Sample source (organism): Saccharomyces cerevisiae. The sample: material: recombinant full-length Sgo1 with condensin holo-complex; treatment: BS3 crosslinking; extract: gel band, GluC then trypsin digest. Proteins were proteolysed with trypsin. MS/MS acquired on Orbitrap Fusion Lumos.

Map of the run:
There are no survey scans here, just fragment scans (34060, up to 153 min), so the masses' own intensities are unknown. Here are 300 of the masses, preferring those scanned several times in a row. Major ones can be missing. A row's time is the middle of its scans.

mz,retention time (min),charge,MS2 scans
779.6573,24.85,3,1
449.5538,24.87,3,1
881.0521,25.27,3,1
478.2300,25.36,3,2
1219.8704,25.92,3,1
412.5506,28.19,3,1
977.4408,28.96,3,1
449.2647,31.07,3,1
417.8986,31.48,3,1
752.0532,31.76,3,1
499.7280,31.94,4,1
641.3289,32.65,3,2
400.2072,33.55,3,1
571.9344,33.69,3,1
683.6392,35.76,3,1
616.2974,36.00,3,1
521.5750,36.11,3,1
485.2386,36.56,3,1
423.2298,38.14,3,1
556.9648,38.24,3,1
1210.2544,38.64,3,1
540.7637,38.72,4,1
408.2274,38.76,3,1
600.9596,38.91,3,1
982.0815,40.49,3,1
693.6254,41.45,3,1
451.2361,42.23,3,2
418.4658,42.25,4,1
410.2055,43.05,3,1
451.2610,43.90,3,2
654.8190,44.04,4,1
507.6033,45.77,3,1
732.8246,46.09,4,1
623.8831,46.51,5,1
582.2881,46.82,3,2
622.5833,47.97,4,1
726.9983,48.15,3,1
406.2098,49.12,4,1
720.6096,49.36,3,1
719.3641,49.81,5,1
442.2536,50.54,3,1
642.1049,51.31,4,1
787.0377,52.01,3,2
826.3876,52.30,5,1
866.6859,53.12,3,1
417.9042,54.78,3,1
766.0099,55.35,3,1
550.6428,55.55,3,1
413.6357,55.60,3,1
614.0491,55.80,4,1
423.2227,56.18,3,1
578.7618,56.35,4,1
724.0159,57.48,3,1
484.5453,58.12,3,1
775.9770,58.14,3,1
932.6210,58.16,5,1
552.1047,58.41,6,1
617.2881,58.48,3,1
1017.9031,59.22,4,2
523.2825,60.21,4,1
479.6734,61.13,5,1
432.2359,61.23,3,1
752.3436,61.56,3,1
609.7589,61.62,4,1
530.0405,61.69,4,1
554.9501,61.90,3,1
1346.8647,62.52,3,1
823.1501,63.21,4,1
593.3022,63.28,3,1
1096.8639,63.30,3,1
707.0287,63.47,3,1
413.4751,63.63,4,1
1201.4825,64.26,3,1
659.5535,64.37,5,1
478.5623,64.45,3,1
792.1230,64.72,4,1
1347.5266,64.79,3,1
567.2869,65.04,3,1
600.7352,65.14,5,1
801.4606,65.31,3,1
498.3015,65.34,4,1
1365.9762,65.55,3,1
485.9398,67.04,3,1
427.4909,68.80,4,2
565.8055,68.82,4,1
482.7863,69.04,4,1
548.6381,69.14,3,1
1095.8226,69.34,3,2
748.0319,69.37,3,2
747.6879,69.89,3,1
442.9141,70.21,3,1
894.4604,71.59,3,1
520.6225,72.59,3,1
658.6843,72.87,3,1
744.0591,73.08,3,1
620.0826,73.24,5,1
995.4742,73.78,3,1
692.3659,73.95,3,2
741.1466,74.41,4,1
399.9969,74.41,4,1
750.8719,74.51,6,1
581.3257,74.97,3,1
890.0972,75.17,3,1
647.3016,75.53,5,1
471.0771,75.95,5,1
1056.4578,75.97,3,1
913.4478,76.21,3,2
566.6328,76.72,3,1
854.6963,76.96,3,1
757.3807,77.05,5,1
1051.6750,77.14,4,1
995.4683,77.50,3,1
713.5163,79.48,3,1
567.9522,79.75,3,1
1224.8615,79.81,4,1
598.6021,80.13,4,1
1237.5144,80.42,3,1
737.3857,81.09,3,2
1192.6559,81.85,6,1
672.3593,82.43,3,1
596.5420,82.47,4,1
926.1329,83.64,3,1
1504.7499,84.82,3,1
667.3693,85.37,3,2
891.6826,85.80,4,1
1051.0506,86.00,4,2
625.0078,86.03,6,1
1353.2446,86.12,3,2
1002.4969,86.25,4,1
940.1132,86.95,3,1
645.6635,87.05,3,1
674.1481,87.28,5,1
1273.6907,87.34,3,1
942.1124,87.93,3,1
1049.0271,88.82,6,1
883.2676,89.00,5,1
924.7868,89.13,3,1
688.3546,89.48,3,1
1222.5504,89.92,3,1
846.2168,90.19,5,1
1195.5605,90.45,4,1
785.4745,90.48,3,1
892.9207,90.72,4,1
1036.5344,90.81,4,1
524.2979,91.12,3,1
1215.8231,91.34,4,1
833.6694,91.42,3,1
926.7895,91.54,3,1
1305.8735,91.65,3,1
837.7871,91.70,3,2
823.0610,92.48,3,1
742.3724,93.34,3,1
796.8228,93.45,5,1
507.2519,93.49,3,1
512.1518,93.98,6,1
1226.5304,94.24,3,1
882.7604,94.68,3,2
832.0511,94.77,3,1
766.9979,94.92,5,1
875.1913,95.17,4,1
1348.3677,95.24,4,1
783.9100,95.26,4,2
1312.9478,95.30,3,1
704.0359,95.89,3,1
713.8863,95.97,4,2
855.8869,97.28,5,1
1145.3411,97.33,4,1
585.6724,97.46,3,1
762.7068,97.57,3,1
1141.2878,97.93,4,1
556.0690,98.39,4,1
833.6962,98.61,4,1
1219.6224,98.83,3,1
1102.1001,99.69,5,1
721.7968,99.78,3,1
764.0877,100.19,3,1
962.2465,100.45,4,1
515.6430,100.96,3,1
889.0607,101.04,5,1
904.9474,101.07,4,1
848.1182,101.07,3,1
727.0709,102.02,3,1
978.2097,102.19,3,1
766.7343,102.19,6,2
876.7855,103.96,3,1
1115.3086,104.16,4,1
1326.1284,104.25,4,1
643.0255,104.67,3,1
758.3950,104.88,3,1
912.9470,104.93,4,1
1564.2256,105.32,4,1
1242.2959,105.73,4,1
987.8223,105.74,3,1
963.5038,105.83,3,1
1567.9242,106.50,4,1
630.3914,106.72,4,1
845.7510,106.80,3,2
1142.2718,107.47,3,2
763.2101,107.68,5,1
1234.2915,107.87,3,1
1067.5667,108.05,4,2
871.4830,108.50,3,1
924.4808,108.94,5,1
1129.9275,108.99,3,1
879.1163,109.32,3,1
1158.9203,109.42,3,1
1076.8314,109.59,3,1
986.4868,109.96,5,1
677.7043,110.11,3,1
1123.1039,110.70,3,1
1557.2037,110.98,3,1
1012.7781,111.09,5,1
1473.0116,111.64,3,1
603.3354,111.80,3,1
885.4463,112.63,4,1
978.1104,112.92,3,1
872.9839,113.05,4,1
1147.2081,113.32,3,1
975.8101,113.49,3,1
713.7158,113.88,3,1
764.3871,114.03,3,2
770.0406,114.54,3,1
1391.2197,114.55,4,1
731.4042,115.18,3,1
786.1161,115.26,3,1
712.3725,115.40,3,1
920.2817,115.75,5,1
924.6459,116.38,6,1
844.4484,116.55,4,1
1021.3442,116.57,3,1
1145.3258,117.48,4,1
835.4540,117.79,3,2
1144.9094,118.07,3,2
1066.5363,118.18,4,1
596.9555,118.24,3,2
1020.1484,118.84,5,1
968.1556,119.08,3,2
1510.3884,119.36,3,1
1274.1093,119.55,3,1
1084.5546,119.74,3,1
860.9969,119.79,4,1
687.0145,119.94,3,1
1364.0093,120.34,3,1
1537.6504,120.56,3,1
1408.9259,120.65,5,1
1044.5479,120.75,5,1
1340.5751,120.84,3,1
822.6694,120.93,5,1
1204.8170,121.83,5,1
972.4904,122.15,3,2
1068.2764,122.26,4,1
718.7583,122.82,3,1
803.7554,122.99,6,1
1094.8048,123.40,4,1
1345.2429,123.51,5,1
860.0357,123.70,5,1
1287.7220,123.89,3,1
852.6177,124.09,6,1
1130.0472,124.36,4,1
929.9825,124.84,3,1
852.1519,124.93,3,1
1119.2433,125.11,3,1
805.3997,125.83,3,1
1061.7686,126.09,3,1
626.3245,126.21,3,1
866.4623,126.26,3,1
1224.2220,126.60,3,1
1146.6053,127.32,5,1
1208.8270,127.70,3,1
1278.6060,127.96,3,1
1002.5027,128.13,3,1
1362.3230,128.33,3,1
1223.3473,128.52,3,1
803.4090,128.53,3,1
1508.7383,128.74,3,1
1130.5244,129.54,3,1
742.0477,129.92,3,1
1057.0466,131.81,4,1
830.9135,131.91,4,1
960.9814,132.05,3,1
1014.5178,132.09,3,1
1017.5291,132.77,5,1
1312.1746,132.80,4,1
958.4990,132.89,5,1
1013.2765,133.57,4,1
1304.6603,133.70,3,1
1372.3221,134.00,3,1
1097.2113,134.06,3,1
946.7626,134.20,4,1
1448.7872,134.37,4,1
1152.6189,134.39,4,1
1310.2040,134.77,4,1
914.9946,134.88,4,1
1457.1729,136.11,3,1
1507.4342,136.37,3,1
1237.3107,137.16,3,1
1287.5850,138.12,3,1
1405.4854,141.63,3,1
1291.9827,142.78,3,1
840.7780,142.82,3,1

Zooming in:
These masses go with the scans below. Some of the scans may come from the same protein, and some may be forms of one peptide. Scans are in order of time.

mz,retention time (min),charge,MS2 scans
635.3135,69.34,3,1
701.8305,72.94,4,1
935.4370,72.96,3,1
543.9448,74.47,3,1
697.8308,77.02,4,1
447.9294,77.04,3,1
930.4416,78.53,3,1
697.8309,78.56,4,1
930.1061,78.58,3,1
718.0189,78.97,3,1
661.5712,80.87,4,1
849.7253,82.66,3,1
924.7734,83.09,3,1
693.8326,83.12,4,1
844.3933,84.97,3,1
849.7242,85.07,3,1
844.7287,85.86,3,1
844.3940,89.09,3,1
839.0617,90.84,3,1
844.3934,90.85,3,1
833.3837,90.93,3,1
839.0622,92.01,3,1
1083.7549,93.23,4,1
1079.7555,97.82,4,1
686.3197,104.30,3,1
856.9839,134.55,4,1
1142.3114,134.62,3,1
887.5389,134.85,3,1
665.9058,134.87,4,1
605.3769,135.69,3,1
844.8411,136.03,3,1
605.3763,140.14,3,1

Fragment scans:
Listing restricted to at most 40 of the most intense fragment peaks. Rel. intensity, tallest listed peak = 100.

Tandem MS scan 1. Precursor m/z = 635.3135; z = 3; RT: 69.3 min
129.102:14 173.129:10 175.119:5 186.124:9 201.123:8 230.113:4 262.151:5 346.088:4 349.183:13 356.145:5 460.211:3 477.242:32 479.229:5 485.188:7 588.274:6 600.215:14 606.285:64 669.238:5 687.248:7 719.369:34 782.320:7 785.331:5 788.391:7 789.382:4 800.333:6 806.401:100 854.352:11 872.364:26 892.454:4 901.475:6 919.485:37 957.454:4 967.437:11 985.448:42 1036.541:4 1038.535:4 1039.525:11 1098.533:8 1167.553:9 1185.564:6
Sequence: GKPEEEDSILSLEQSSR
Reliability: 98%
Interpreted peaks: 173.13 = internal-SI-CO; 175.12 = y1; 186.12 = b2; 201.12 = internal-SI; 262.15 = y2; 349.18 = y3; 356.15 = internal-PEE; 460.21 = y4-NH3; 477.24 = y4; 485.19 = internal-PEEE; 588.27 = y5-H2O; 600.22 = internal-PEEED; 606.29 = y5; 687.25 = internal-PEEEDS; 719.37 = y6; 785.33 = b7; 788.39 = y7-H2O; 789.38 = y7-NH3; 806.40 = y7; 854.35 = b8-H2O; 872.36 = b8; 901.48 = y8-H2O; 919.49 = y8; 957.45 = a9; 967.44 = b9-H2O; 985.45 = b9; 1098.53 = b10; 1167.55 = b11-H2O; 1185.56 = b11

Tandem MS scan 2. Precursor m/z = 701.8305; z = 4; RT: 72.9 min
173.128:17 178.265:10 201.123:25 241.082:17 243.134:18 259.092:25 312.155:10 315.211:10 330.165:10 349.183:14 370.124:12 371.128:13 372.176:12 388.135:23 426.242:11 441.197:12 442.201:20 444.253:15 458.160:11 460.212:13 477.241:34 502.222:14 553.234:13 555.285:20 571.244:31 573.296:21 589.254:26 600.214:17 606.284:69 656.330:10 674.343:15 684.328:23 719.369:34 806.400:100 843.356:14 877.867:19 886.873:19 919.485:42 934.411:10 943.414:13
Relative to scan 1, this peptide measures about 900.37 Da heavier. Recurring here: that scan's y3, y4, y5, y6, y7 and y8.
Sequence: EKTM[Oxidation]M[Oxidation]TFGKPEEEDSILSLEQSSR
Reliability: 90%
Interpreted peaks: 173.13 = internal-SI-CO; 201.12 = internal-SI; 241.08 = internal-EE-H2O; 243.13 = internal-LE; 259.09 = internal-EE; 312.16 = internal-SLE-H2O; 330.17 = internal-SLE; 349.18 = y3; 370.12 = internal-EEE-H2O; 388.14 = internal-EEE; 460.21 = y4-NH3; 477.24 = y4; 589.25 = y5-NH3; 600.21 = internal-PEEED; 606.28 = y5; 719.37 = y6; 806.40 = y7; 843.36 = b14(2+); 877.87 = b15-H2O(2+); 886.87 = b15(2+); 919.49 = y8; 934.41 = b16-H2O(2+); 943.41 = b16(2+)

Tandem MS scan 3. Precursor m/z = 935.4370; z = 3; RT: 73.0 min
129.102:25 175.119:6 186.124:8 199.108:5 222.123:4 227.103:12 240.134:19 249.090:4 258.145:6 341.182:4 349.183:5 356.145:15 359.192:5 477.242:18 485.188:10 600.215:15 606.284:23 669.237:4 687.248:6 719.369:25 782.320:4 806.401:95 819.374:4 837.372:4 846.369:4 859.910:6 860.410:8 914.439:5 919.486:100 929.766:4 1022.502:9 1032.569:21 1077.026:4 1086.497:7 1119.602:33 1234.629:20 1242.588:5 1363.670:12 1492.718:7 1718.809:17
Same neutral mass as scan 2, at another charge and at about the same time. Recurring here: that scan's y3, y4, y5, y6, y7 and y8.
Sequence: EKTM[Oxidation]M[Oxidation]TFGKPEEEDSILSLEQSSR
Reliability: 99%
Interpreted peaks: 175.12 = y1; 186.12 = internal-GK; 199.11 = internal-PE-CO; 227.10 = internal-PE; 240.13 = b2-H2O; 249.09 = internal-TM[Oxidation]; 258.15 = b2; 341.18 = b3-H2O; 349.18 = y3; 356.15 = internal-PEE; 359.19 = b3; 477.24 = y4; 485.19 = internal-PEEE; 600.22 = internal-PEEED; 606.28 = y5; 687.25 = internal-PEEEDS; 719.37 = y6; 806.40 = y7; 859.91 = y15(2+); 860.41 = y15(2+) iso1; 919.49 = y8; 929.77 = precursor-NH3(3+); 1022.50 = b9-CH4SO; 1032.57 = y9; 1086.50 = b9; 1119.60 = y10; 1234.63 = y11; 1363.67 = y12; 1492.72 = y13; 1718.81 = y15

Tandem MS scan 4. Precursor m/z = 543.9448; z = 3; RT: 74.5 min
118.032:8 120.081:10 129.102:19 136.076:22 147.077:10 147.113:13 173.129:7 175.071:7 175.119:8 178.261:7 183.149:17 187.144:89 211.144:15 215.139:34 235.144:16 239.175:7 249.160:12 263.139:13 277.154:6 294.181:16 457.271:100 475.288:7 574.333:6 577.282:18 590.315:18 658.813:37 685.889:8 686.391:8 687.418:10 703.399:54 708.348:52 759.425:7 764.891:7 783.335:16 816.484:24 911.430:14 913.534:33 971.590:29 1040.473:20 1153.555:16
Sequence: TLVYLEKC[Carbamidomethyl]EAEFK
Reliability: 99%
Interpreted peaks: 120.08 = imm F; 129.10 = y1-H2O; 136.08 = imm Y; 147.11 = y1; 187.14 = a2; 215.14 = b2; 235.14 = internal-VY-CO; 263.14 = internal-VY; 277.15 = y2-NH3; 294.18 = y2; 577.28 = y9(2+); 658.81 = y10(2+); 708.35 = y11(2+); 764.89 = y12(2+); 783.34 = y6; 911.43 = y7; 1040.47 = y8; 1153.56 = y9

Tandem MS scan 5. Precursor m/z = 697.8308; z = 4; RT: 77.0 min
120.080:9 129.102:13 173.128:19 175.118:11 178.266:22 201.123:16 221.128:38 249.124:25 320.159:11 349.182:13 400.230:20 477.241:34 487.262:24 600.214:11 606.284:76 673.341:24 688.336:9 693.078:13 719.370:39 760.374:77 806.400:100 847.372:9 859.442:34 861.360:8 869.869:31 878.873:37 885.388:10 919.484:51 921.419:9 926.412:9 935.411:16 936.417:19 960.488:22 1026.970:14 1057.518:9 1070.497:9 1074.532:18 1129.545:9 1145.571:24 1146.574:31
Sequence: EKTMM[Oxidation]TFGKPEEEDSILSLEQSSR
Reliability: 45%
Alternative assignments: EKTM[Oxidation]MTFGKPEEEDSILSLEQSSR (confidence 40%)
Interpreted peaks under the best match: 120.08 = imm F; 173.13 = internal-SI-CO; 175.12 = y1; 201.12 = internal-SI; 221.13 = internal-TF-CO; 249.12 = internal-TF; 349.18 = y3; 477.24 = y4; 600.21 = internal-PEEED; 606.28 = y5; 719.37 = y6; 806.40 = y7; 869.87 = b15-H2O(2+); 878.87 = b15(2+); 885.39 = b7; 919.48 = y8; 926.41 = b16-H2O(2+); 935.41 = b16(2+); 1070.50 = b9

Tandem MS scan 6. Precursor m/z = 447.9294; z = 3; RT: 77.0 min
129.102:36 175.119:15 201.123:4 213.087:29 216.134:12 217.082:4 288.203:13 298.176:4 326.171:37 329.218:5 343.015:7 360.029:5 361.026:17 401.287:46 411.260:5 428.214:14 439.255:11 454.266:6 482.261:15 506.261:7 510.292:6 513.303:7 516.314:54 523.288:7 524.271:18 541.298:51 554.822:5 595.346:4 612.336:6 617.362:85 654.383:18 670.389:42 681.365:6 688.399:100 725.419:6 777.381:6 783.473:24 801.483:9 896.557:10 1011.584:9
Sequence: SKPDILATDLIR
Reliability: 99%
Interpreted peaks: 175.12 = y1; 213.09 = internal-PD; 216.13 = b2; 217.08 = internal-TD; 288.20 = y2; 326.17 = internal-PDI; 401.29 = y3; 428.21 = b4; 439.26 = internal-PDIL; 454.27 = internal-KPDI; 510.29 = internal-PDILA; 513.30 = a5; 516.31 = y4; 523.29 = b5-H2O; 524.27 = b5-NH3; 541.30 = b5; 554.82 = y10-H2O(2+); 617.36 = y5; 654.38 = b6; 670.39 = y6-H2O; 688.40 = y6; 725.42 = b7; 783.47 = y7-H2O; 801.48 = y7; 896.56 = y8-H2O; 1011.58 = y9-H2O

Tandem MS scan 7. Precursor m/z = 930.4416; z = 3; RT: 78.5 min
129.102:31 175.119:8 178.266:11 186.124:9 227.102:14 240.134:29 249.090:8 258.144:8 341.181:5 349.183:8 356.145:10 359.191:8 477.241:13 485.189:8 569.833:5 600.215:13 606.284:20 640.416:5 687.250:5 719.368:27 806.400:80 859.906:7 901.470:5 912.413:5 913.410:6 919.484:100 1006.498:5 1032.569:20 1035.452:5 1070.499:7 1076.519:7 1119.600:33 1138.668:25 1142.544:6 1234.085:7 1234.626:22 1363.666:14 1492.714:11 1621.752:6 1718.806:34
Sequence: EKTMM[Oxidation]TFGKPEEEDSILSLEQSSR picked at isotope +1
Reliability: 70%
Alternative assignments: EKTM[Oxidation]MTFGKPEEEDSILSLEQSSR picked at isotope +1 (confidence 30%)
Interpreted peaks under the best match: 175.12 = y1; 186.12 = internal-GK; 227.10 = internal-PE; 240.13 = b2-H2O; 249.09 = internal-M[Oxidation]T; 258.14 = b2; 341.18 = b3-H2O; 349.18 = y3; 356.15 = internal-PEE; 359.19 = b3; 477.24 = y4; 485.19 = internal-PEEE; 600.22 = internal-PEEED; 606.28 = y5; 687.25 = internal-PEEEDS; 719.37 = y6; 806.40 = y7; 859.91 = y15(2+); 901.47 = y8-H2O; 919.48 = y8; 1006.50 = b9-CH4SO; 1032.57 = y9; 1070.50 = b9; 1076.52 = y19(2+); 1119.60 = y10; 1234.63 = y11; 1363.67 = y12; 1492.71 = y13; 1621.75 = y14; 1718.81 = y15

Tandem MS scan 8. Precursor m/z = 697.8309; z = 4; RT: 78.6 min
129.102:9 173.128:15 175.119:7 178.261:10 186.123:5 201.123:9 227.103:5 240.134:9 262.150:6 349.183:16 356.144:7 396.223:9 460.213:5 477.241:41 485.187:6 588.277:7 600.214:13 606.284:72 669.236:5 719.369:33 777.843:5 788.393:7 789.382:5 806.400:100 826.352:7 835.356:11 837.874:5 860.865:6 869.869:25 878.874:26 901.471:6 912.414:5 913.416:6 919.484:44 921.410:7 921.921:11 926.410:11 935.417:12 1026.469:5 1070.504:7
Compared with scan 3, this peptide measures about 15.99 Da lighter. Shared peaks include scan 3's y1, y3, y4, y5, y6, y7 and y8. Shifted by that mass: scan 3's b9 to 1070.50.
Sequence: EKTMM[Oxidation]TFGKPEEEDSILSLEQSSR
Reliability: 60%
Alternative assignments: EKTM[Oxidation]MTFGKPEEEDSILSLEQSSR (confidence 40%)
Interpreted peaks under the best match: 173.13 = internal-SI-CO; 175.12 = y1; 186.12 = internal-GK; 201.12 = internal-SI; 227.10 = internal-PE; 240.13 = b2-H2O; 262.15 = y2; 349.18 = y3; 356.14 = internal-PEE; 460.21 = y4-NH3; 477.24 = y4; 485.19 = internal-PEEE; 588.28 = y5-H2O; 600.21 = internal-PEEED; 606.28 = y5; 719.37 = y6; 777.84 = b13(2+); 788.39 = y7-H2O; 806.40 = y7; 826.35 = b14-H2O(2+); 835.36 = b14(2+); 869.87 = b15-H2O(2+); 878.87 = b15(2+); 901.47 = y8-H2O; 919.48 = y8; 926.41 = b16-H2O(2+); 935.42 = b16(2+); 1026.47 = b18-H2O(2+); 1070.50 = b9

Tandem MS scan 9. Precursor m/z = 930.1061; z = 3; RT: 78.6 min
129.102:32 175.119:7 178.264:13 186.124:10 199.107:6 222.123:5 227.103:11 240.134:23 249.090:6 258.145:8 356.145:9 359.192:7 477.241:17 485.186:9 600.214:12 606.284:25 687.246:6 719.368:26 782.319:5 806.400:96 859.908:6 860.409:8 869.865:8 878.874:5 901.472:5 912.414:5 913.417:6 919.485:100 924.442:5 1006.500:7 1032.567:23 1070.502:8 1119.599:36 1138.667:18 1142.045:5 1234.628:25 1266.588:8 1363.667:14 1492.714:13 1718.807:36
Compared with scan 3, the neutral mass is about 15.99 Da lighter. Recurring here: scan 3's y8, y9, y10, y11, y12, y13, y15 and y15(2+). Shifted by that mass: that scan's b9 to 1070.50.
Sequence: EKTM[Oxidation]MTFGKPEEEDSILSLEQSSR
Reliability: 85%
Alternative assignments: EKTMM[Oxidation]TFGKPEEEDSILSLEQSSR (confidence 15%)
Interpreted peaks under the best match: 175.12 = y1; 186.12 = internal-GK; 199.11 = internal-PE-CO; 227.10 = internal-PE; 240.13 = b2-H2O; 249.09 = internal-TM[Oxidation]; 258.15 = b2; 356.15 = internal-PEE; 359.19 = b3; 477.24 = y4; 485.19 = internal-PEEE; 600.21 = internal-PEEED; 606.28 = y5; 687.25 = internal-PEEEDS; 719.37 = y6; 806.40 = y7; 859.91 = y15(2+); 860.41 = y15(2+) iso1; 869.87 = b15-H2O(2+); 878.87 = b15(2+); 901.47 = y8-H2O; 919.49 = y8; 1006.50 = b9-CH4SO; 1032.57 = y9; 1070.50 = b9; 1119.60 = y10; 1142.05 = y20(2+); 1234.63 = y11; 1363.67 = y12; 1492.71 = y13; 1718.81 = y15

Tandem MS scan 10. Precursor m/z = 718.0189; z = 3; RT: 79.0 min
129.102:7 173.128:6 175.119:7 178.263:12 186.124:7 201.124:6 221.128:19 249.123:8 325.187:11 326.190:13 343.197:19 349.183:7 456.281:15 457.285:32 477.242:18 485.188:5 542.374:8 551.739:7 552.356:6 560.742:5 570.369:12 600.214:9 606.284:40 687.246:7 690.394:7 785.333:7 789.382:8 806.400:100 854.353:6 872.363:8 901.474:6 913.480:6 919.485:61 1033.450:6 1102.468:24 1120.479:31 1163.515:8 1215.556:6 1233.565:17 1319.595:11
Compared with scan 1, the neutral mass is about 248.12 Da heavier. Shared peaks include that scan's y1, y3, y4, y5, y7 and y8. Moved by the same mass: scan 1's b7 to 1033.45 (b9 here), b8 to 1120.48 (b10 here), b9 to 1233.57 (b11 here).
Sequence: TFGKPEEEDSILSLEQSSR
Reliability: 99%
Interpreted peaks: 173.13 = internal-SI-CO; 175.12 = y1; 186.12 = internal-GK; 201.12 = internal-SI; 221.13 = a2; 249.12 = b2; 349.18 = y3; 477.24 = y4; 485.19 = internal-PEEE; 551.74 = b10-H2O(2+); 560.74 = b10(2+); 600.21 = internal-PEEED; 606.28 = y5; 687.25 = internal-PEEEDS; 789.38 = b7; 806.40 = y7; 901.47 = y8-H2O; 919.49 = y8; 1033.45 = b9; 1102.47 = b10-H2O; 1120.48 = b10; 1215.56 = b11-H2O; 1233.57 = b11

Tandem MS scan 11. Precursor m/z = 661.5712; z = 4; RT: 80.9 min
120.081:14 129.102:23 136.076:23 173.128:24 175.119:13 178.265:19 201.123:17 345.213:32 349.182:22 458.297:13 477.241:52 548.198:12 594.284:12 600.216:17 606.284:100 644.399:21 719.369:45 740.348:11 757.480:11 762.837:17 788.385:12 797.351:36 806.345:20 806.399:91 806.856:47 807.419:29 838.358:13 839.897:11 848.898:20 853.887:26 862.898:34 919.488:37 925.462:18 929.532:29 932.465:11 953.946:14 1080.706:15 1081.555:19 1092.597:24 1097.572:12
Relative to scan 10, this peptide measures about 491.22 Da heavier. The peaks in common include that scan's y1, y3, y4, y5, y7 and y8. Shifted by that mass: that scan's b2 to 740.35 (b6 here).
Sequence: KTMMTFGKPEEEDSILSLEQSSR
Reliability: 99%
Interpreted peaks: 120.08 = imm F; 173.13 = internal-SI-CO; 175.12 = y1; 201.12 = internal-SI; 349.18 = y3; 477.24 = y4; 600.22 = internal-PEEED; 606.28 = y5; 719.37 = y6; 740.35 = b6; 762.84 = b13(2+); 788.39 = y7-H2O; 797.35 = b14-H2O(2+); 806.40 = y7; 853.89 = b15-H2O(2+); 862.90 = b15(2+); 919.49 = y8; 925.46 = b8; 953.95 = b17-H2O(2+)

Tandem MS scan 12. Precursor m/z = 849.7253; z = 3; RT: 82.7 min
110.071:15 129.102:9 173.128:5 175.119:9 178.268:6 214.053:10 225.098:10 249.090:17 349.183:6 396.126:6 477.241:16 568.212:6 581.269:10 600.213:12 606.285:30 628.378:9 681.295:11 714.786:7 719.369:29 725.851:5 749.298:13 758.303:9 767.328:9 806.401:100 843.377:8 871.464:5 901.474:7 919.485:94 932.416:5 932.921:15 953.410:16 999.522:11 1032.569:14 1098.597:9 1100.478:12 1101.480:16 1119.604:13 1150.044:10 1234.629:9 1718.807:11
Relative to scan 9, the neutral mass is about 241.14 Da lighter. The peaks in common include scan 9's y5, y6, y7, y8, y9, y10, y11 and y15. Moved by the same mass, divided by the ion's charge: that scan's b15(2+) to 758.30 (b13(2+) here).
Sequence: TM[Oxidation]M[Oxidation]TFGKPEEEDSILSLEQSSR
Reliability: 99%
Interpreted peaks: 175.12 = y1; 249.09 = b2; 349.18 = y3; 396.13 = b3; 477.24 = y4; 600.21 = internal-PEEED; 606.29 = y5; 714.79 = b12(2+); 719.37 = y6; 749.30 = b13-H2O(2+); 758.30 = b13(2+); 806.40 = y7; 901.47 = y8-H2O; 919.49 = y8; 1032.57 = y9; 1119.60 = y10; 1150.04 = y20(2+); 1234.63 = y11; 1718.81 = y15

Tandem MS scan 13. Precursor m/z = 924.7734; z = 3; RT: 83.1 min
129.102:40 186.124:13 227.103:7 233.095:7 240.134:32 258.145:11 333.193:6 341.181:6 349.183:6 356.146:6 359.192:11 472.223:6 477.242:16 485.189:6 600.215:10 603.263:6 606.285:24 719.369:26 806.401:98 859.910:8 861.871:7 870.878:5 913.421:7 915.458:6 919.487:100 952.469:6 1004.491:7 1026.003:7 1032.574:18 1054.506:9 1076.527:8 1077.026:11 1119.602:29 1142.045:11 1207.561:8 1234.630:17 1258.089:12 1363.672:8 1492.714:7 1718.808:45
Compared with scan 9, this peptide measures about 16.00 Da lighter. The peaks in common include scan 9's y9, y10, y11, y12, y13, y15, y15(2+) and y20(2+). Shifted by that mass, divided by the ion's charge: that scan's b9 to 1054.51, b15(2+) to 870.88.
Sequence: EKTMMTFGKPEEEDSILSLEQSSR
Reliability: 99%
Interpreted peaks: 186.12 = internal-GK; 227.10 = internal-PE; 233.10 = internal-TM; 240.13 = b2-H2O; 258.15 = b2; 333.19 = internal-FGK; 341.18 = b3-H2O; 349.18 = y3; 356.15 = internal-PEE; 359.19 = b3; 472.22 = b4-H2O; 477.24 = y4; 485.19 = internal-PEEE; 600.22 = internal-PEEED; 603.26 = b5-H2O; 606.29 = y5; 719.37 = y6; 806.40 = y7; 859.91 = y15(2+); 861.87 = b15-H2O(2+); 870.88 = b15(2+); 919.49 = y8; 952.47 = y17(2+); 1026.00 = y18(2+); 1032.57 = y9; 1054.51 = b9; 1076.53 = y19(2+); 1077.03 = y19(2+) iso1; 1119.60 = y10; 1142.05 = y20(2+); 1207.56 = y21(2+); 1234.63 = y11; 1258.09 = y22(2+); 1363.67 = y12; 1492.71 = y13; 1718.81 = y15

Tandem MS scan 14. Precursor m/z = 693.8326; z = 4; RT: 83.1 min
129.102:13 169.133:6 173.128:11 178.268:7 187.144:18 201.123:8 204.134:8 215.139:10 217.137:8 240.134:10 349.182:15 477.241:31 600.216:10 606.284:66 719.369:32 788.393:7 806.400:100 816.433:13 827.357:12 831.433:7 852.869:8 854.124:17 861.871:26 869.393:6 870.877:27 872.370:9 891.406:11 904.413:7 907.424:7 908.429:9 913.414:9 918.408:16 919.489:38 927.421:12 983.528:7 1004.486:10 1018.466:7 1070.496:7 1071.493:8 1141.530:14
The same neutral mass as scan 13, in a different charge state and at about the same time. Shared peaks include scan 13's b15(2+), y3, y4, y5, y6, y7 and y8.
Sequence: EKTMMTFGKPEEEDSILSLEQSSR
Reliability: 90%
Interpreted peaks: 173.13 = internal-SI-CO; 201.12 = internal-SI; 240.13 = b2-H2O; 349.18 = y3; 477.24 = y4; 600.22 = internal-PEEED; 606.28 = y5; 719.37 = y6; 788.39 = y7-H2O; 806.40 = y7; 827.36 = b14(2+); 861.87 = b15-H2O(2+); 869.39 = b7; 870.88 = b15(2+); 918.41 = b16-H2O(2+); 919.49 = y8; 927.42 = b16(2+); 1018.47 = b18-H2O(2+)

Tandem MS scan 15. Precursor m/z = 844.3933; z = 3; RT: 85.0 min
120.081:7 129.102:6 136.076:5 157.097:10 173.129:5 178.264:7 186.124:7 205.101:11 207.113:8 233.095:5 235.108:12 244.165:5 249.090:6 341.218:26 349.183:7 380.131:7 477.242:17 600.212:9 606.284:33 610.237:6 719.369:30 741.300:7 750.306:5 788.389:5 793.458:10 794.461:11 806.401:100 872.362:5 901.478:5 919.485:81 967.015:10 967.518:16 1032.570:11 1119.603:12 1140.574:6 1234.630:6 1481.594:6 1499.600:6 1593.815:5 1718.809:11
Compared with scan 12, this peptide measures about 16.00 Da lighter. Recurring here: that scan's y5, y6, y7, y8, y9, y10, y11 and y15. Shifted by that mass, divided by the ion's charge: scan 12's b2 to 233.10, b3 to 380.13, b13(2+) to 750.31.
Sequence: TMM[Oxidation]TFGKPEEEDSILSLEQSSR
Reliability: 60%
Alternative assignments: TM[Oxidation]MTFGKPEEEDSILSLEQSSR (confidence 35%)
Interpreted peaks under the best match: 120.08 = imm F; 186.12 = internal-GK; 205.10 = a2; 233.10 = b2; 249.09 = internal-M[Oxidation]T; 349.18 = y3; 380.13 = b3; 477.24 = y4; 600.21 = internal-PEEED; 606.28 = y5; 610.24 = b5-H2O; 719.37 = y6; 741.30 = b13-H2O(2+); 750.31 = b13(2+); 788.39 = y7-H2O; 806.40 = y7; 901.48 = y8-H2O; 919.49 = y8; 1032.57 = y9; 1119.60 = y10; 1234.63 = y11; 1481.59 = b13-H2O; 1499.60 = b13; 1718.81 = y15

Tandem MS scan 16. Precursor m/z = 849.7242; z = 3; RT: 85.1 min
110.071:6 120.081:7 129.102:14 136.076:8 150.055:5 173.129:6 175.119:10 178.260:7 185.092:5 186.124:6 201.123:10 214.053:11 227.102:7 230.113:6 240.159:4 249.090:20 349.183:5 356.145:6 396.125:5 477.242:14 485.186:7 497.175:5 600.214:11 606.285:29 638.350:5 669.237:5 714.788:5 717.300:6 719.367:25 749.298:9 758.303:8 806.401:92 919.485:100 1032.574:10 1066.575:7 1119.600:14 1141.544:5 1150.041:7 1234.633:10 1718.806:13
Same precursor as scan 12, but 2 min later. Recurring here: that scan's y6, y7, y8, y9, y10, y11, y15 and y20(2+).
Sequence: TM[Oxidation]M[Oxidation]TFGKPEEEDSILSLEQSSR
Reliability: 99%
Interpreted peaks: 120.08 = imm F; 173.13 = internal-SI-CO; 175.12 = y1; 185.09 = b2-CH4SO; 186.12 = internal-GK; 201.12 = internal-SI; 227.10 = internal-PE; 249.09 = b2; 349.18 = y3; 356.15 = internal-PEE; 396.13 = b3; 477.24 = y4; 485.19 = internal-PEEE; 497.18 = b4; 600.21 = internal-PEEED; 606.29 = y5; 714.79 = b12(2+); 719.37 = y6; 749.30 = b13-H2O(2+); 758.30 = b13(2+); 806.40 = y7; 919.49 = y8; 1032.57 = y9; 1119.60 = y10; 1150.04 = y20(2+); 1234.63 = y11; 1718.81 = y15

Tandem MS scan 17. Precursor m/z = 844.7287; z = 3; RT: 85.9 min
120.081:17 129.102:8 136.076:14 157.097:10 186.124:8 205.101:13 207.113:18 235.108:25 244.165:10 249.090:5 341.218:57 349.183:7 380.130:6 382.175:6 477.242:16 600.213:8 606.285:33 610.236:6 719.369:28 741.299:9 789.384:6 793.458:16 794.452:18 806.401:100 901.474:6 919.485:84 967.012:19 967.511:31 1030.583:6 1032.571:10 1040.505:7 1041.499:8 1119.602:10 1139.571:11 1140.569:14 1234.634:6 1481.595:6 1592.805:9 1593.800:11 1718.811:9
Sequence: TM[Oxidation]MTFGKPEEEDSILSLEQSSR picked at isotope +1
Reliability: 90%
Alternative assignments: TMM[Oxidation]TFGKPEEEDSILSLEQSSR picked at isotope +1 (confidence 10%)
Interpreted peaks under the best match: 120.08 = imm F; 186.12 = internal-GK; 249.09 = b2; 349.18 = y3; 380.13 = b3; 477.24 = y4; 600.21 = internal-PEEED; 606.29 = y5; 610.24 = b5-H2O; 719.37 = y6; 741.30 = b13-H2O(2+); 806.40 = y7; 901.47 = y8-H2O; 919.49 = y8; 1032.57 = y9; 1119.60 = y10; 1234.63 = y11; 1481.60 = b13-H2O; 1718.81 = y15

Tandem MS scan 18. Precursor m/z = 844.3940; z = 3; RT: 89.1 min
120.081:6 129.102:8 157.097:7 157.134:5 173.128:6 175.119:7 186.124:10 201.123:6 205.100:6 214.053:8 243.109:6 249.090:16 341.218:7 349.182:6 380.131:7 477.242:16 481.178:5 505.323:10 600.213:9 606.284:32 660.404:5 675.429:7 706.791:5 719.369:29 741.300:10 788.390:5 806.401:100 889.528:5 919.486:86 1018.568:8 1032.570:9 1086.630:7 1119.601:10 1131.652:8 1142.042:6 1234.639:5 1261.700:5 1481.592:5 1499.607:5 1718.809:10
Compared with scan 16, the neutral mass is about 15.99 Da lighter. Recurring here: that scan's y4, y5, y6, y7, y8, y9, y10 and y15. Shifted by that mass, divided by the ion's charge: scan 16's b3 to 380.13, b4 to 481.18, b12(2+) to 706.79, y20(2+) to 1142.04.
Sequence: TM[Oxidation]MTFGKPEEEDSILSLEQSSR
Reliability: 99%
Interpreted peaks: 120.08 = imm F; 173.13 = internal-SI-CO; 175.12 = y1; 186.12 = internal-GK; 201.12 = internal-SI; 249.09 = b2; 349.18 = y3; 380.13 = b3; 477.24 = y4; 481.18 = b4; 600.21 = internal-PEEED; 606.28 = y5; 706.79 = b12(2+); 719.37 = y6; 741.30 = b13-H2O(2+); 788.39 = y7-H2O; 806.40 = y7; 919.49 = y8; 1032.57 = y9; 1119.60 = y10; 1142.04 = y20(2+); 1481.59 = b13-H2O; 1499.61 = b13; 1718.81 = y15

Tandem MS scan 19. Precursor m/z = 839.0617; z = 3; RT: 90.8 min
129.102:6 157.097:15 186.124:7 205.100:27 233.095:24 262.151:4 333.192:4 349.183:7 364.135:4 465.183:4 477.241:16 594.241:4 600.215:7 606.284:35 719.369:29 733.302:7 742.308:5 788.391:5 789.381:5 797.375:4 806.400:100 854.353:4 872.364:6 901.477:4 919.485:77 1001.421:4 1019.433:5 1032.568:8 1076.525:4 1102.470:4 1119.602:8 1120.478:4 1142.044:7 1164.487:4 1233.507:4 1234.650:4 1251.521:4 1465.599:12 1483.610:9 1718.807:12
Relative to scan 18, the neutral mass is about 16.00 Da lighter. The peaks in common include that scan's y5, y6, y7, y8, y9, y10, y15 and y20(2+). Shifted by that mass: scan 18's b2 to 233.10, b3 to 364.14, b4 to 465.18, b13 to 1483.61.
Sequence: TMMTFGKPEEEDSILSLEQSSR
Reliability: 99%
Interpreted peaks: 186.12 = internal-GK; 205.10 = a2; 233.10 = b2; 262.15 = y2; 333.19 = internal-FGK; 349.18 = y3; 364.14 = b3; 465.18 = b4; 477.24 = y4; 594.24 = b5-H2O; 600.22 = internal-PEEED; 606.28 = y5; 719.37 = y6; 733.30 = b13-H2O(2+); 742.31 = b13(2+); 788.39 = y7-H2O; 789.38 = y7-NH3; 797.38 = b7; 806.40 = y7; 901.48 = y8-H2O; 919.49 = y8; 1032.57 = y9; 1076.53 = y19(2+); 1119.60 = y10; 1142.04 = y20(2+); 1465.60 = b13-H2O; 1483.61 = b13; 1718.81 = y15

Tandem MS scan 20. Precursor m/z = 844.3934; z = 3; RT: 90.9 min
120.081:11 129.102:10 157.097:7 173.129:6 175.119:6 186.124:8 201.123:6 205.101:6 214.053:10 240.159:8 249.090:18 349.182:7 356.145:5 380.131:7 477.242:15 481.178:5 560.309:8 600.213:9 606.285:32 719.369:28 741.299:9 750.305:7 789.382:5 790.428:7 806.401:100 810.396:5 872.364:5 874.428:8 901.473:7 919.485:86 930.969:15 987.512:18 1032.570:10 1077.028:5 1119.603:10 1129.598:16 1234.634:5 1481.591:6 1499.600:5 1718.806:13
The same precursor as scan 18, but 2 min later. Shared peaks include that scan's y4, y5, y6, y7, y8, y9, y10 and y15.
Sequence: TM[Oxidation]MTFGKPEEEDSILSLEQSSR
Reliability: 95%
Interpreted peaks: 120.08 = imm F; 173.13 = internal-SI-CO; 175.12 = y1; 186.12 = internal-GK; 201.12 = internal-SI; 249.09 = b2; 349.18 = y3; 356.15 = internal-PEE; 380.13 = b3; 477.24 = y4; 481.18 = b4; 560.31 = y10(2+); 600.21 = internal-PEEED; 606.29 = y5; 719.37 = y6; 741.30 = b13-H2O(2+); 750.31 = b13(2+); 806.40 = y7; 901.47 = y8-H2O; 919.49 = y8; 1032.57 = y9; 1119.60 = y10; 1234.63 = y11; 1481.59 = b13-H2O; 1499.60 = b13; 1718.81 = y15

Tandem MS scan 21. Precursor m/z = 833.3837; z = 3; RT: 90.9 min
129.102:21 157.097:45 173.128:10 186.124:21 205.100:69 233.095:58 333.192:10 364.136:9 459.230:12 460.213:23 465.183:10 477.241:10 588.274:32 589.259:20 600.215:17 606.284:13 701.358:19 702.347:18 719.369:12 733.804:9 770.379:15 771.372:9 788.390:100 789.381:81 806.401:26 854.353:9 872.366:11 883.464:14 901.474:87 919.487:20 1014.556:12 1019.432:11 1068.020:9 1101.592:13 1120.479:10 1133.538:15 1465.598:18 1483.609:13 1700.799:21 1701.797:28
Sequence: none found

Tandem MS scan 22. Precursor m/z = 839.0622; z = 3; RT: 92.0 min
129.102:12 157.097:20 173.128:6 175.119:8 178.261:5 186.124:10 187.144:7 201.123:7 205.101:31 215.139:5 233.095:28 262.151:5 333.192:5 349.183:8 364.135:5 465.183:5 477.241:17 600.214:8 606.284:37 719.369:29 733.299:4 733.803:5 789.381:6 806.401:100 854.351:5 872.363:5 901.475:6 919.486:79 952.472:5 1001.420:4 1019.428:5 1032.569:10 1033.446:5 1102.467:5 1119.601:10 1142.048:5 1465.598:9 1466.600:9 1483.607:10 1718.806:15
Same precursor as scan 19. Recurring here: scan 19's y5, y6, y7, y8, y9, y10, y15 and y20(2+).
Sequence: TMMTFGKPEEEDSILSLEQSSR
Reliability: 99%
Interpreted peaks: 173.13 = internal-SI-CO; 175.12 = y1; 186.12 = internal-GK; 201.12 = internal-SI; 205.10 = a2; 233.10 = b2; 262.15 = y2; 333.19 = internal-FGK; 349.18 = y3; 364.14 = b3; 465.18 = b4; 477.24 = y4; 600.21 = internal-PEEED; 606.28 = y5; 719.37 = y6; 733.30 = b13-H2O(2+); 733.80 = b13-H2O(2+) iso1; 789.38 = y7-NH3; 806.40 = y7; 901.48 = y8-H2O; 919.49 = y8; 952.47 = y17(2+); 1032.57 = y9; 1119.60 = y10; 1142.05 = y20(2+); 1465.60 = b13-H2O; 1466.60 = b13-H2O iso1; 1483.61 = b13; 1718.81 = y15

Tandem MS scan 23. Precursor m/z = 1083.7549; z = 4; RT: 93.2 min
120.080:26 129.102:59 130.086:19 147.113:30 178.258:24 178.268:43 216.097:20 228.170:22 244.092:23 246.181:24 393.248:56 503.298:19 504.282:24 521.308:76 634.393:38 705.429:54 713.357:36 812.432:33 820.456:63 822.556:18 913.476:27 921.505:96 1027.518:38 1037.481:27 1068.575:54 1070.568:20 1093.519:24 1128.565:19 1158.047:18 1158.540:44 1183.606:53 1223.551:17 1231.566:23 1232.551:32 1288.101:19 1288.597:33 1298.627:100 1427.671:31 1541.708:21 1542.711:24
Sequence: VKNQGADVTNTTQDNGGDKELEM[Oxidation]IGGTNEDDFTDAIQFVK picked at isotope +1
Reliability: 98%
Interpreted peaks: 120.08 = imm F; 129.10 = y1-H2O; 130.09 = y1-NH3; 147.11 = y1; 216.10 = internal-TN; 228.17 = b2; 244.09 = internal-QD; 246.18 = y2; 393.25 = y3; 503.30 = y4-H2O; 504.28 = y4-NH3; 521.31 = y4; 634.39 = y5; 705.43 = y6; 713.36 = b7; 812.43 = b8; 820.46 = y7; 913.48 = b9; 921.51 = y8; 1027.52 = b10; 1068.58 = y9; 1093.52 = b21(2+); 1128.57 = b11; 1158.05 = b22(2+); 1158.54 = b22(2+) iso1; 1183.61 = y10; 1231.57 = b23(2+); 1288.10 = b24(2+); 1288.60 = b24(2+) iso1; 1298.63 = y11; 1427.67 = y12; 1541.71 = y13; 1542.71 = y13 iso1

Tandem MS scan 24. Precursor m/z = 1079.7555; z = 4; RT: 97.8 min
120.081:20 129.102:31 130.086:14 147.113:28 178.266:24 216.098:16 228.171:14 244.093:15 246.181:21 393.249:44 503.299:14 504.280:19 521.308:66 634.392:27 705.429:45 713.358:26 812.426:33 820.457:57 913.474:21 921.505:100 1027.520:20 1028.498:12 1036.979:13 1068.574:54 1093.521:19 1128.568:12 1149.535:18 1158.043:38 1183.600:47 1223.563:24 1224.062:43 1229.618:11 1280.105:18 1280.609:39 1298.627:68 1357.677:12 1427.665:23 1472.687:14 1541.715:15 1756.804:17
Sequence: VKNQGADVTNTTQDNGGDKELEMIGGTNEDDFTDAIQFVK picked at isotope +1
Reliability: 98%
Interpreted peaks: 120.08 = imm F; 129.10 = y1-H2O; 130.09 = y1-NH3; 147.11 = y1; 216.10 = internal-TN; 228.17 = b2; 244.09 = internal-QD; 246.18 = y2; 393.25 = y3; 503.30 = y4-H2O; 504.28 = y4-NH3; 521.31 = y4; 634.39 = y5; 705.43 = y6; 713.36 = b7; 812.43 = b8; 820.46 = y7; 913.47 = b9; 921.51 = y8; 1027.52 = b10; 1036.98 = b20(2+); 1068.57 = y9; 1093.52 = b21(2+); 1128.57 = b11; 1149.54 = b22-NH3(2+); 1158.04 = b22(2+); 1183.60 = y10; 1223.56 = b23(2+); 1224.06 = b23(2+) iso1; 1229.62 = b12; 1280.11 = b24(2+); 1280.61 = y11-H2O; 1298.63 = y11; 1357.68 = b13; 1427.67 = y12; 1472.69 = b14; 1541.72 = y13; 1756.80 = y16

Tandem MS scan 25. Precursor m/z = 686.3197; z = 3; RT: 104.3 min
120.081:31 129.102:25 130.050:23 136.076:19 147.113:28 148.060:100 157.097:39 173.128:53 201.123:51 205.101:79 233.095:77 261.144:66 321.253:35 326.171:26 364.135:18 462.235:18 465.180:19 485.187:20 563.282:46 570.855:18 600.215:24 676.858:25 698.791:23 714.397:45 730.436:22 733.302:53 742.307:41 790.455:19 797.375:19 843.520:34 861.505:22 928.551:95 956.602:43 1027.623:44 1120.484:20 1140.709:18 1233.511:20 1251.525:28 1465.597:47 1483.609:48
Relative to scan 19, this peptide measures about 458.23 Da lighter. Recurring here: scan 19's b2, b3, b4, b7, b13 and b13(2+). Shifted by that mass: scan 19's y5 to 148.06 (y1 here), y6 to 261.14 (y2 here).
Sequence: TMMTFGKPEEEDSILSLE
Reliability: 90%
Interpreted peaks: 120.08 = imm F; 130.05 = y1-H2O; 148.06 = y1; 173.13 = internal-SI-CO; 201.12 = internal-SI; 205.10 = a2; 233.10 = b2; 261.14 = y2; 364.14 = b3; 465.18 = b4; 485.19 = internal-PEEE; 600.22 = internal-PEEED; 698.79 = b12(2+); 733.30 = b13-H2O(2+); 742.31 = b13(2+); 797.38 = b7; 1465.60 = b13-H2O; 1483.61 = b13

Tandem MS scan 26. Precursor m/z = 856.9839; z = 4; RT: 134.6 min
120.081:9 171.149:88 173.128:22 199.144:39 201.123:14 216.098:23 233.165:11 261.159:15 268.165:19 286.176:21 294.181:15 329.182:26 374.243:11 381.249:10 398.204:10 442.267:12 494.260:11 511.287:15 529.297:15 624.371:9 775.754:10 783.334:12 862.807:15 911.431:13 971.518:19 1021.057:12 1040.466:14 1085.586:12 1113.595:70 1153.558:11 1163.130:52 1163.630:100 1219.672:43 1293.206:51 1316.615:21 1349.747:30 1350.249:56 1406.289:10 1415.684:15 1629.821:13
Against scan 4, this peptide measures about 1795.09 Da heavier. Recurring here: that scan's y2, y6, y7, y8 and y9.
Sequence: VVSLSQLLFIVGQVAIKTLVYLEKC[Carbamidomethyl]EAEFK
Reliability: 99%
Interpreted peaks: 120.08 = imm F; 171.15 = a2; 173.13 = internal-SL-CO; 199.14 = b2; 201.12 = internal-SL; 216.10 = internal-SQ; 233.17 = internal-LF-CO; 261.16 = internal-LF; 268.17 = b3-H2O; 286.18 = b3; 294.18 = y2; 329.18 = internal-LSQ; 374.24 = internal-LLF; 381.25 = b4-H2O; 442.27 = internal-LSQL; 494.26 = y4; 775.75 = y20(3+); 783.33 = y6; 911.43 = y7; 971.52 = y16(2+); 1021.06 = y17(2+); 1040.47 = y8; 1113.60 = y19(2+); 1153.56 = y9; 1163.13 = y20(2+); 1163.63 = y20(2+) iso1; 1219.67 = y21(2+); 1293.21 = y22(2+); 1316.62 = y10; 1349.75 = y23(2+); 1350.25 = y23(2+) iso1; 1406.29 = y24(2+); 1415.68 = y11; 1629.82 = y13

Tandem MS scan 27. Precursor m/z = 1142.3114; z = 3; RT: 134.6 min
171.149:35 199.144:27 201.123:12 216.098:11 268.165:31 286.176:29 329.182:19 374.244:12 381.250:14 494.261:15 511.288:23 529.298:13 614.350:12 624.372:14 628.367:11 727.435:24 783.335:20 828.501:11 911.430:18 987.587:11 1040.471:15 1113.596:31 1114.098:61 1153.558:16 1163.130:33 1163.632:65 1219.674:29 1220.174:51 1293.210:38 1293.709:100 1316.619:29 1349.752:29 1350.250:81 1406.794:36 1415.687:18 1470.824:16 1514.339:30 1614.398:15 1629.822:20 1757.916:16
Same neutral mass as scan 26, at another charge and at about the same time. Shared peaks include that scan's y10, y11, y13, y19(2+), y20(2+), y21(2+), y22(2+) and y23(2+).
Sequence: VVSLSQLLFIVGQVAIKTLVYLEKC[Carbamidomethyl]EAEFK
Reliability: 99%
Interpreted peaks: 171.15 = a2; 199.14 = b2; 201.12 = internal-SL; 216.10 = internal-SQ; 268.17 = b3-H2O; 286.18 = b3; 329.18 = internal-LSQ; 374.24 = internal-LLF; 381.25 = b4-H2O; 494.26 = y4; 614.35 = b6; 727.44 = b7; 783.34 = y6; 911.43 = y7; 987.59 = b9; 1040.47 = y8; 1113.60 = y19(2+); 1114.10 = y19(2+) iso1; 1153.56 = y9; 1163.13 = y20(2+); 1163.63 = y20(2+) iso1; 1219.67 = y21(2+); 1220.17 = y21(2+) iso1; 1293.21 = y22(2+); 1293.71 = y22(2+) iso1; 1316.62 = y10; 1349.75 = y23(2+); 1350.25 = y23(2+) iso1; 1415.69 = y11; 1629.82 = y13; 1757.92 = y14

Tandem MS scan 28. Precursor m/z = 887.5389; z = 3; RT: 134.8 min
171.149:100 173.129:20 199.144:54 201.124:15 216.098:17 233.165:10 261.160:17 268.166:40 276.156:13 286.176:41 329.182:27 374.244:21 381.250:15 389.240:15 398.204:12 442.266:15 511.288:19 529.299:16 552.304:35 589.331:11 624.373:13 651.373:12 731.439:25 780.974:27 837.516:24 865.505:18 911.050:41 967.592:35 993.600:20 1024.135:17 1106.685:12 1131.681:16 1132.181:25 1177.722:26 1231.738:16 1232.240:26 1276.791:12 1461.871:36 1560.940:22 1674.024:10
Compared with scan 26, the neutral mass is about 764.31 Da lighter. The peaks in common include that scan's b2 and b3. Moved by the same mass: that scan's y8 to 276.16 (y2 here), y9 to 389.24 (y3 here), y10 to 552.30 (y4 here), y11 to 651.37 (y5 here), y13 to 865.51 (y7 here).
Sequence: VVSLSQLLFIVGQVAIKTLVYLEK
Reliability: 99%
Interpreted peaks: 171.15 = a2; 173.13 = internal-SL-CO; 199.14 = b2; 201.12 = internal-SL; 216.10 = internal-SQ; 233.17 = internal-LF-CO; 261.16 = internal-LF; 268.17 = b3-H2O; 276.16 = y2; 286.18 = b3; 329.18 = internal-LSQ; 374.24 = internal-LLF; 381.25 = b4-H2O; 389.24 = y3; 442.27 = internal-LSQL; 552.30 = y4; 651.37 = y5; 731.44 = y13(2+); 780.97 = y14(2+); 837.52 = y15(2+); 865.51 = y7; 911.05 = y16(2+); 967.59 = y17(2+); 993.60 = y8; 1024.14 = y18(2+); 1106.69 = y9; 1131.68 = y20(2+); 1132.18 = y20(2+) iso1; 1177.72 = y10; 1231.74 = y22(2+); 1232.24 = y22(2+) iso1; 1276.79 = y11; 1461.87 = y13; 1560.94 = y14; 1674.02 = y15

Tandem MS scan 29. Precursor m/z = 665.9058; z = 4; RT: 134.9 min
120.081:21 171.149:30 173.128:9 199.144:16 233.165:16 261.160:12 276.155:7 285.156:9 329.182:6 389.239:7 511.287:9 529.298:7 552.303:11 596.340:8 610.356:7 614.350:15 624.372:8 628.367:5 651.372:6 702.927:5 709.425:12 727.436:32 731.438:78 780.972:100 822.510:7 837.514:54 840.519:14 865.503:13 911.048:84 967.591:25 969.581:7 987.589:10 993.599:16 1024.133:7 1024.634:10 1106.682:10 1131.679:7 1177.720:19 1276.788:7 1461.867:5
The same neutral mass as scan 28, at another charge and at about the same time. Recurring here: scan 28's y13, y13(2+), y14(2+), y15(2+), y16(2+), y17(2+), y18(2+) and y20(2+).
Sequence: VVSLSQLLFIVGQVAIKTLVYLEK
Reliability: 99%
Interpreted peaks: 120.08 = imm F; 171.15 = a2; 199.14 = b2; 233.17 = internal-LF-CO; 261.16 = internal-LF; 276.16 = y2; 285.16 = internal-VGQ; 329.18 = internal-LSQ; 389.24 = y3; 552.30 = y4; 596.34 = b6-H2O; 614.35 = b6; 651.37 = y5; 702.93 = y12(2+); 709.43 = b7-H2O; 727.44 = b7; 731.44 = y13(2+); 780.97 = y14(2+); 822.51 = b8-H2O; 837.51 = y15(2+); 840.52 = b8; 865.50 = y7; 911.05 = y16(2+); 967.59 = y17(2+); 969.58 = b9-H2O; 987.59 = b9; 993.60 = y8; 1024.13 = y18(2+); 1024.63 = y18(2+) iso1; 1106.68 = y9; 1131.68 = y20(2+); 1177.72 = y10; 1276.79 = y11; 1461.87 = y13

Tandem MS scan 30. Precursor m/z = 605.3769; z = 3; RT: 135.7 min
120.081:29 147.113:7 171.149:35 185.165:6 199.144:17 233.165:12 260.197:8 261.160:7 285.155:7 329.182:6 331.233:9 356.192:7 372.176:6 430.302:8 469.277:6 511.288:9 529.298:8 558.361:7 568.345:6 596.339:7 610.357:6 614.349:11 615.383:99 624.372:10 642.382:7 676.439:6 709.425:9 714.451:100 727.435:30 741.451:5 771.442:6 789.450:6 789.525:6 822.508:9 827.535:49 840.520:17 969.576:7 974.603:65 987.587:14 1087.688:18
Against scan 29, this peptide measures about 846.49 Da lighter. Recurring here: scan 29's b2, b6, b7, b8 and b9. Moved by the same mass: scan 29's y8 to 147.11 (y1 here), y9 to 260.20 (y2 here), y10 to 331.23 (y3 here), y11 to 430.30 (y4 here), y13 to 615.38 (y6 here).
Sequence: VVSLSQLLFIVGQVAIK
Reliability: 99%
Interpreted peaks: 120.08 = imm F; 147.11 = y1; 171.15 = a2; 199.14 = b2; 233.17 = internal-LF-CO; 260.20 = y2; 261.16 = internal-LF; 285.16 = internal-VGQ; 329.18 = internal-LSQ; 331.23 = y3; 356.19 = internal-GQVA; 430.30 = y4; 558.36 = y5; 596.34 = b6-H2O; 614.35 = b6; 615.38 = y6; 709.43 = b7-H2O; 714.45 = y7; 727.44 = b7; 822.51 = b8-H2O; 827.54 = y8; 840.52 = b8; 969.58 = b9-H2O; 974.60 = y9; 987.59 = b9; 1087.69 = y10

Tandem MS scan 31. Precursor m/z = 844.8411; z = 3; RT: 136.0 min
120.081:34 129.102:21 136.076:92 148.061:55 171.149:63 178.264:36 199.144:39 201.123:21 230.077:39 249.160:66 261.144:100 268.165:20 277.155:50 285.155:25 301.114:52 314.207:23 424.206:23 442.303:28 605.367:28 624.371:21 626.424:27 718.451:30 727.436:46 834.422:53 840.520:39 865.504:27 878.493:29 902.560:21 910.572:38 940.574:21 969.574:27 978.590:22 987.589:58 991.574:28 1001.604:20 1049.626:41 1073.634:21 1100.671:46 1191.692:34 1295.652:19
Compared with scan 29, the neutral mass is about 128.09 Da lighter. Shared peaks include scan 29's b2, b7, b8 and b9. Shifted by that mass: scan 29's y2 to 148.06 (y1 here), y3 to 261.14 (y2 here), y4 to 424.21 (y3 here), y8 to 865.50 (y7 here), y9 to 978.59 (y8 here).
Sequence: VVSLSQLLFIVGQVAIKTLVYLE
Reliability: 99%
Interpreted peaks: 120.08 = imm F; 136.08 = imm Y; 148.06 = y1; 171.15 = a2; 199.14 = b2; 201.12 = internal-SL; 249.16 = internal-YL-CO; 261.14 = y2; 268.17 = b3-H2O; 277.16 = internal-YL; 285.16 = internal-VGQ; 314.21 = internal-TLV; 424.21 = y3; 442.30 = internal-KTLV; 727.44 = b7; 840.52 = b8; 865.50 = y7; 940.57 = b18-NH3(2+); 969.57 = b9-H2O; 978.59 = y8; 987.59 = b9; 1049.63 = y9; 1100.67 = b10

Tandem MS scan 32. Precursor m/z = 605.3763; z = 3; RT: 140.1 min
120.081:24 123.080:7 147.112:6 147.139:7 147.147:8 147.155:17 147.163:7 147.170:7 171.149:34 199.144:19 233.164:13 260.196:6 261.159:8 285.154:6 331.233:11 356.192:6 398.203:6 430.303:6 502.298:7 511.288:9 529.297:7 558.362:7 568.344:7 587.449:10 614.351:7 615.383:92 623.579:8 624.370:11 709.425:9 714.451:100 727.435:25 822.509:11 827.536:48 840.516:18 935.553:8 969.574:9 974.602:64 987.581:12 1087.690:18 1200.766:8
Same precursor as scan 30, but 4 min later. Shared peaks include scan 30's y3, y4, y5, y6, y7, y8, y9 and y10.
Sequence: VVSLSQLLFIVGQVAIK
Reliability: 99%
Interpreted peaks: 120.08 = imm F; 147.11 = y1; 171.15 = a2; 199.14 = b2; 233.16 = internal-LF-CO; 260.20 = y2; 261.16 = internal-LF; 285.15 = internal-VGQ; 331.23 = y3; 356.19 = internal-GQVA; 430.30 = y4; 558.36 = y5; 614.35 = b6; 615.38 = y6; 709.43 = b7-H2O; 714.45 = y7; 727.44 = b7; 822.51 = b8-H2O; 827.54 = y8; 840.52 = b8; 969.57 = b9-H2O; 974.60 = y9; 987.58 = b9; 1087.69 = y10; 1200.77 = y11

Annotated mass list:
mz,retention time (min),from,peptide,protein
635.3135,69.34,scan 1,GKPEEEDSILSLEQSSR,YCS4
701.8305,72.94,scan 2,EKTM[Oxidation]M[Oxidation]TFGKPEEEDSILSLEQSSR,YCS4
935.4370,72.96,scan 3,EKTM[Oxidation]M[Oxidation]TFGKPEEEDSILSLEQSSR,YCS4
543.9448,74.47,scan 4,TLVYLEKC[Carbamidomethyl]EAEFK,YCS4
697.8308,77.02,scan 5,EKTMM[Oxidation]TFGKPEEEDSILSLEQSSR (site uncertain),YCS4
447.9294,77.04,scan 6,SKPDILATDLIR,YCS4
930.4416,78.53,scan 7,EKTMM[Oxidation]TFGKPEEEDSILSLEQSSR picked at isotope +1 (site uncertain),YCS4
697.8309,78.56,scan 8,EKTMM[Oxidation]TFGKPEEEDSILSLEQSSR (site uncertain),YCS4
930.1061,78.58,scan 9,EKTM[Oxidation]MTFGKPEEEDSILSLEQSSR (site uncertain),YCS4
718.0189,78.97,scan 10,TFGKPEEEDSILSLEQSSR,YCS4
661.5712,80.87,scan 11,KTMMTFGKPEEEDSILSLEQSSR,YCS4
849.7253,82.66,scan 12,TM[Oxidation]M[Oxidation]TFGKPEEEDSILSLEQSSR,YCS4
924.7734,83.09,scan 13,EKTMMTFGKPEEEDSILSLEQSSR,YCS4
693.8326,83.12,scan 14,EKTMMTFGKPEEEDSILSLEQSSR,YCS4
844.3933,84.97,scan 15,TMM[Oxidation]TFGKPEEEDSILSLEQSSR (site uncertain),YCS4
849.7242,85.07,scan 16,TM[Oxidation]M[Oxidation]TFGKPEEEDSILSLEQSSR,YCS4
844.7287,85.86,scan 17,TM[Oxidation]MTFGKPEEEDSILSLEQSSR picked at isotope +1 (site uncertain),YCS4
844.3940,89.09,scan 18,TM[Oxidation]MTFGKPEEEDSILSLEQSSR,YCS4
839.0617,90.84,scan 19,TMMTFGKPEEEDSILSLEQSSR,YCS4
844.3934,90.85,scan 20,TM[Oxidation]MTFGKPEEEDSILSLEQSSR,YCS4
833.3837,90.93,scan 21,not assigned,-
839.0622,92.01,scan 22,TMMTFGKPEEEDSILSLEQSSR,YCS4
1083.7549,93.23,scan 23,VKNQGADVTNTTQDNGGDKELEM[Oxidation]IGGTNEDDFTDAIQFVK picked at isotope +1,YCS4
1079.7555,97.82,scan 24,VKNQGADVTNTTQDNGGDKELEMIGGTNEDDFTDAIQFVK picked at isotope +1,YCS4
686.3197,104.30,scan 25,TMMTFGKPEEEDSILSLE,YCS4
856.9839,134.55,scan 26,VVSLSQLLFIVGQVAIKTLVYLEKC[Carbamidomethyl]EAEFK,YCS4
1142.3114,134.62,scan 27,VVSLSQLLFIVGQVAIKTLVYLEKC[Carbamidomethyl]EAEFK,YCS4
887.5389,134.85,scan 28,VVSLSQLLFIVGQVAIKTLVYLEK,YCS4
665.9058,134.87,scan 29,VVSLSQLLFIVGQVAIKTLVYLEK,YCS4
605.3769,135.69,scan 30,VVSLSQLLFIVGQVAIK,YCS4
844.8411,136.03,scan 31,VVSLSQLLFIVGQVAIKTLVYLE,YCS4
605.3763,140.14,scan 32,VVSLSQLLFIVGQVAIK,YCS4

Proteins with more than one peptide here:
- Scans 1, 2, 3, 4, 5, 6, 7, 8, 9, 10, 11, 12, 13, 14, 15, 16, 17, 18, 19, 20, 22, 23, 24, 25, 26, 27, 28, 29, 30, 31 and 32: 13 peptides of Condensin complex subunit 1 (YCS4, Q06156). These scans cover residues 804-869 and 882-921 of its 1176 residues.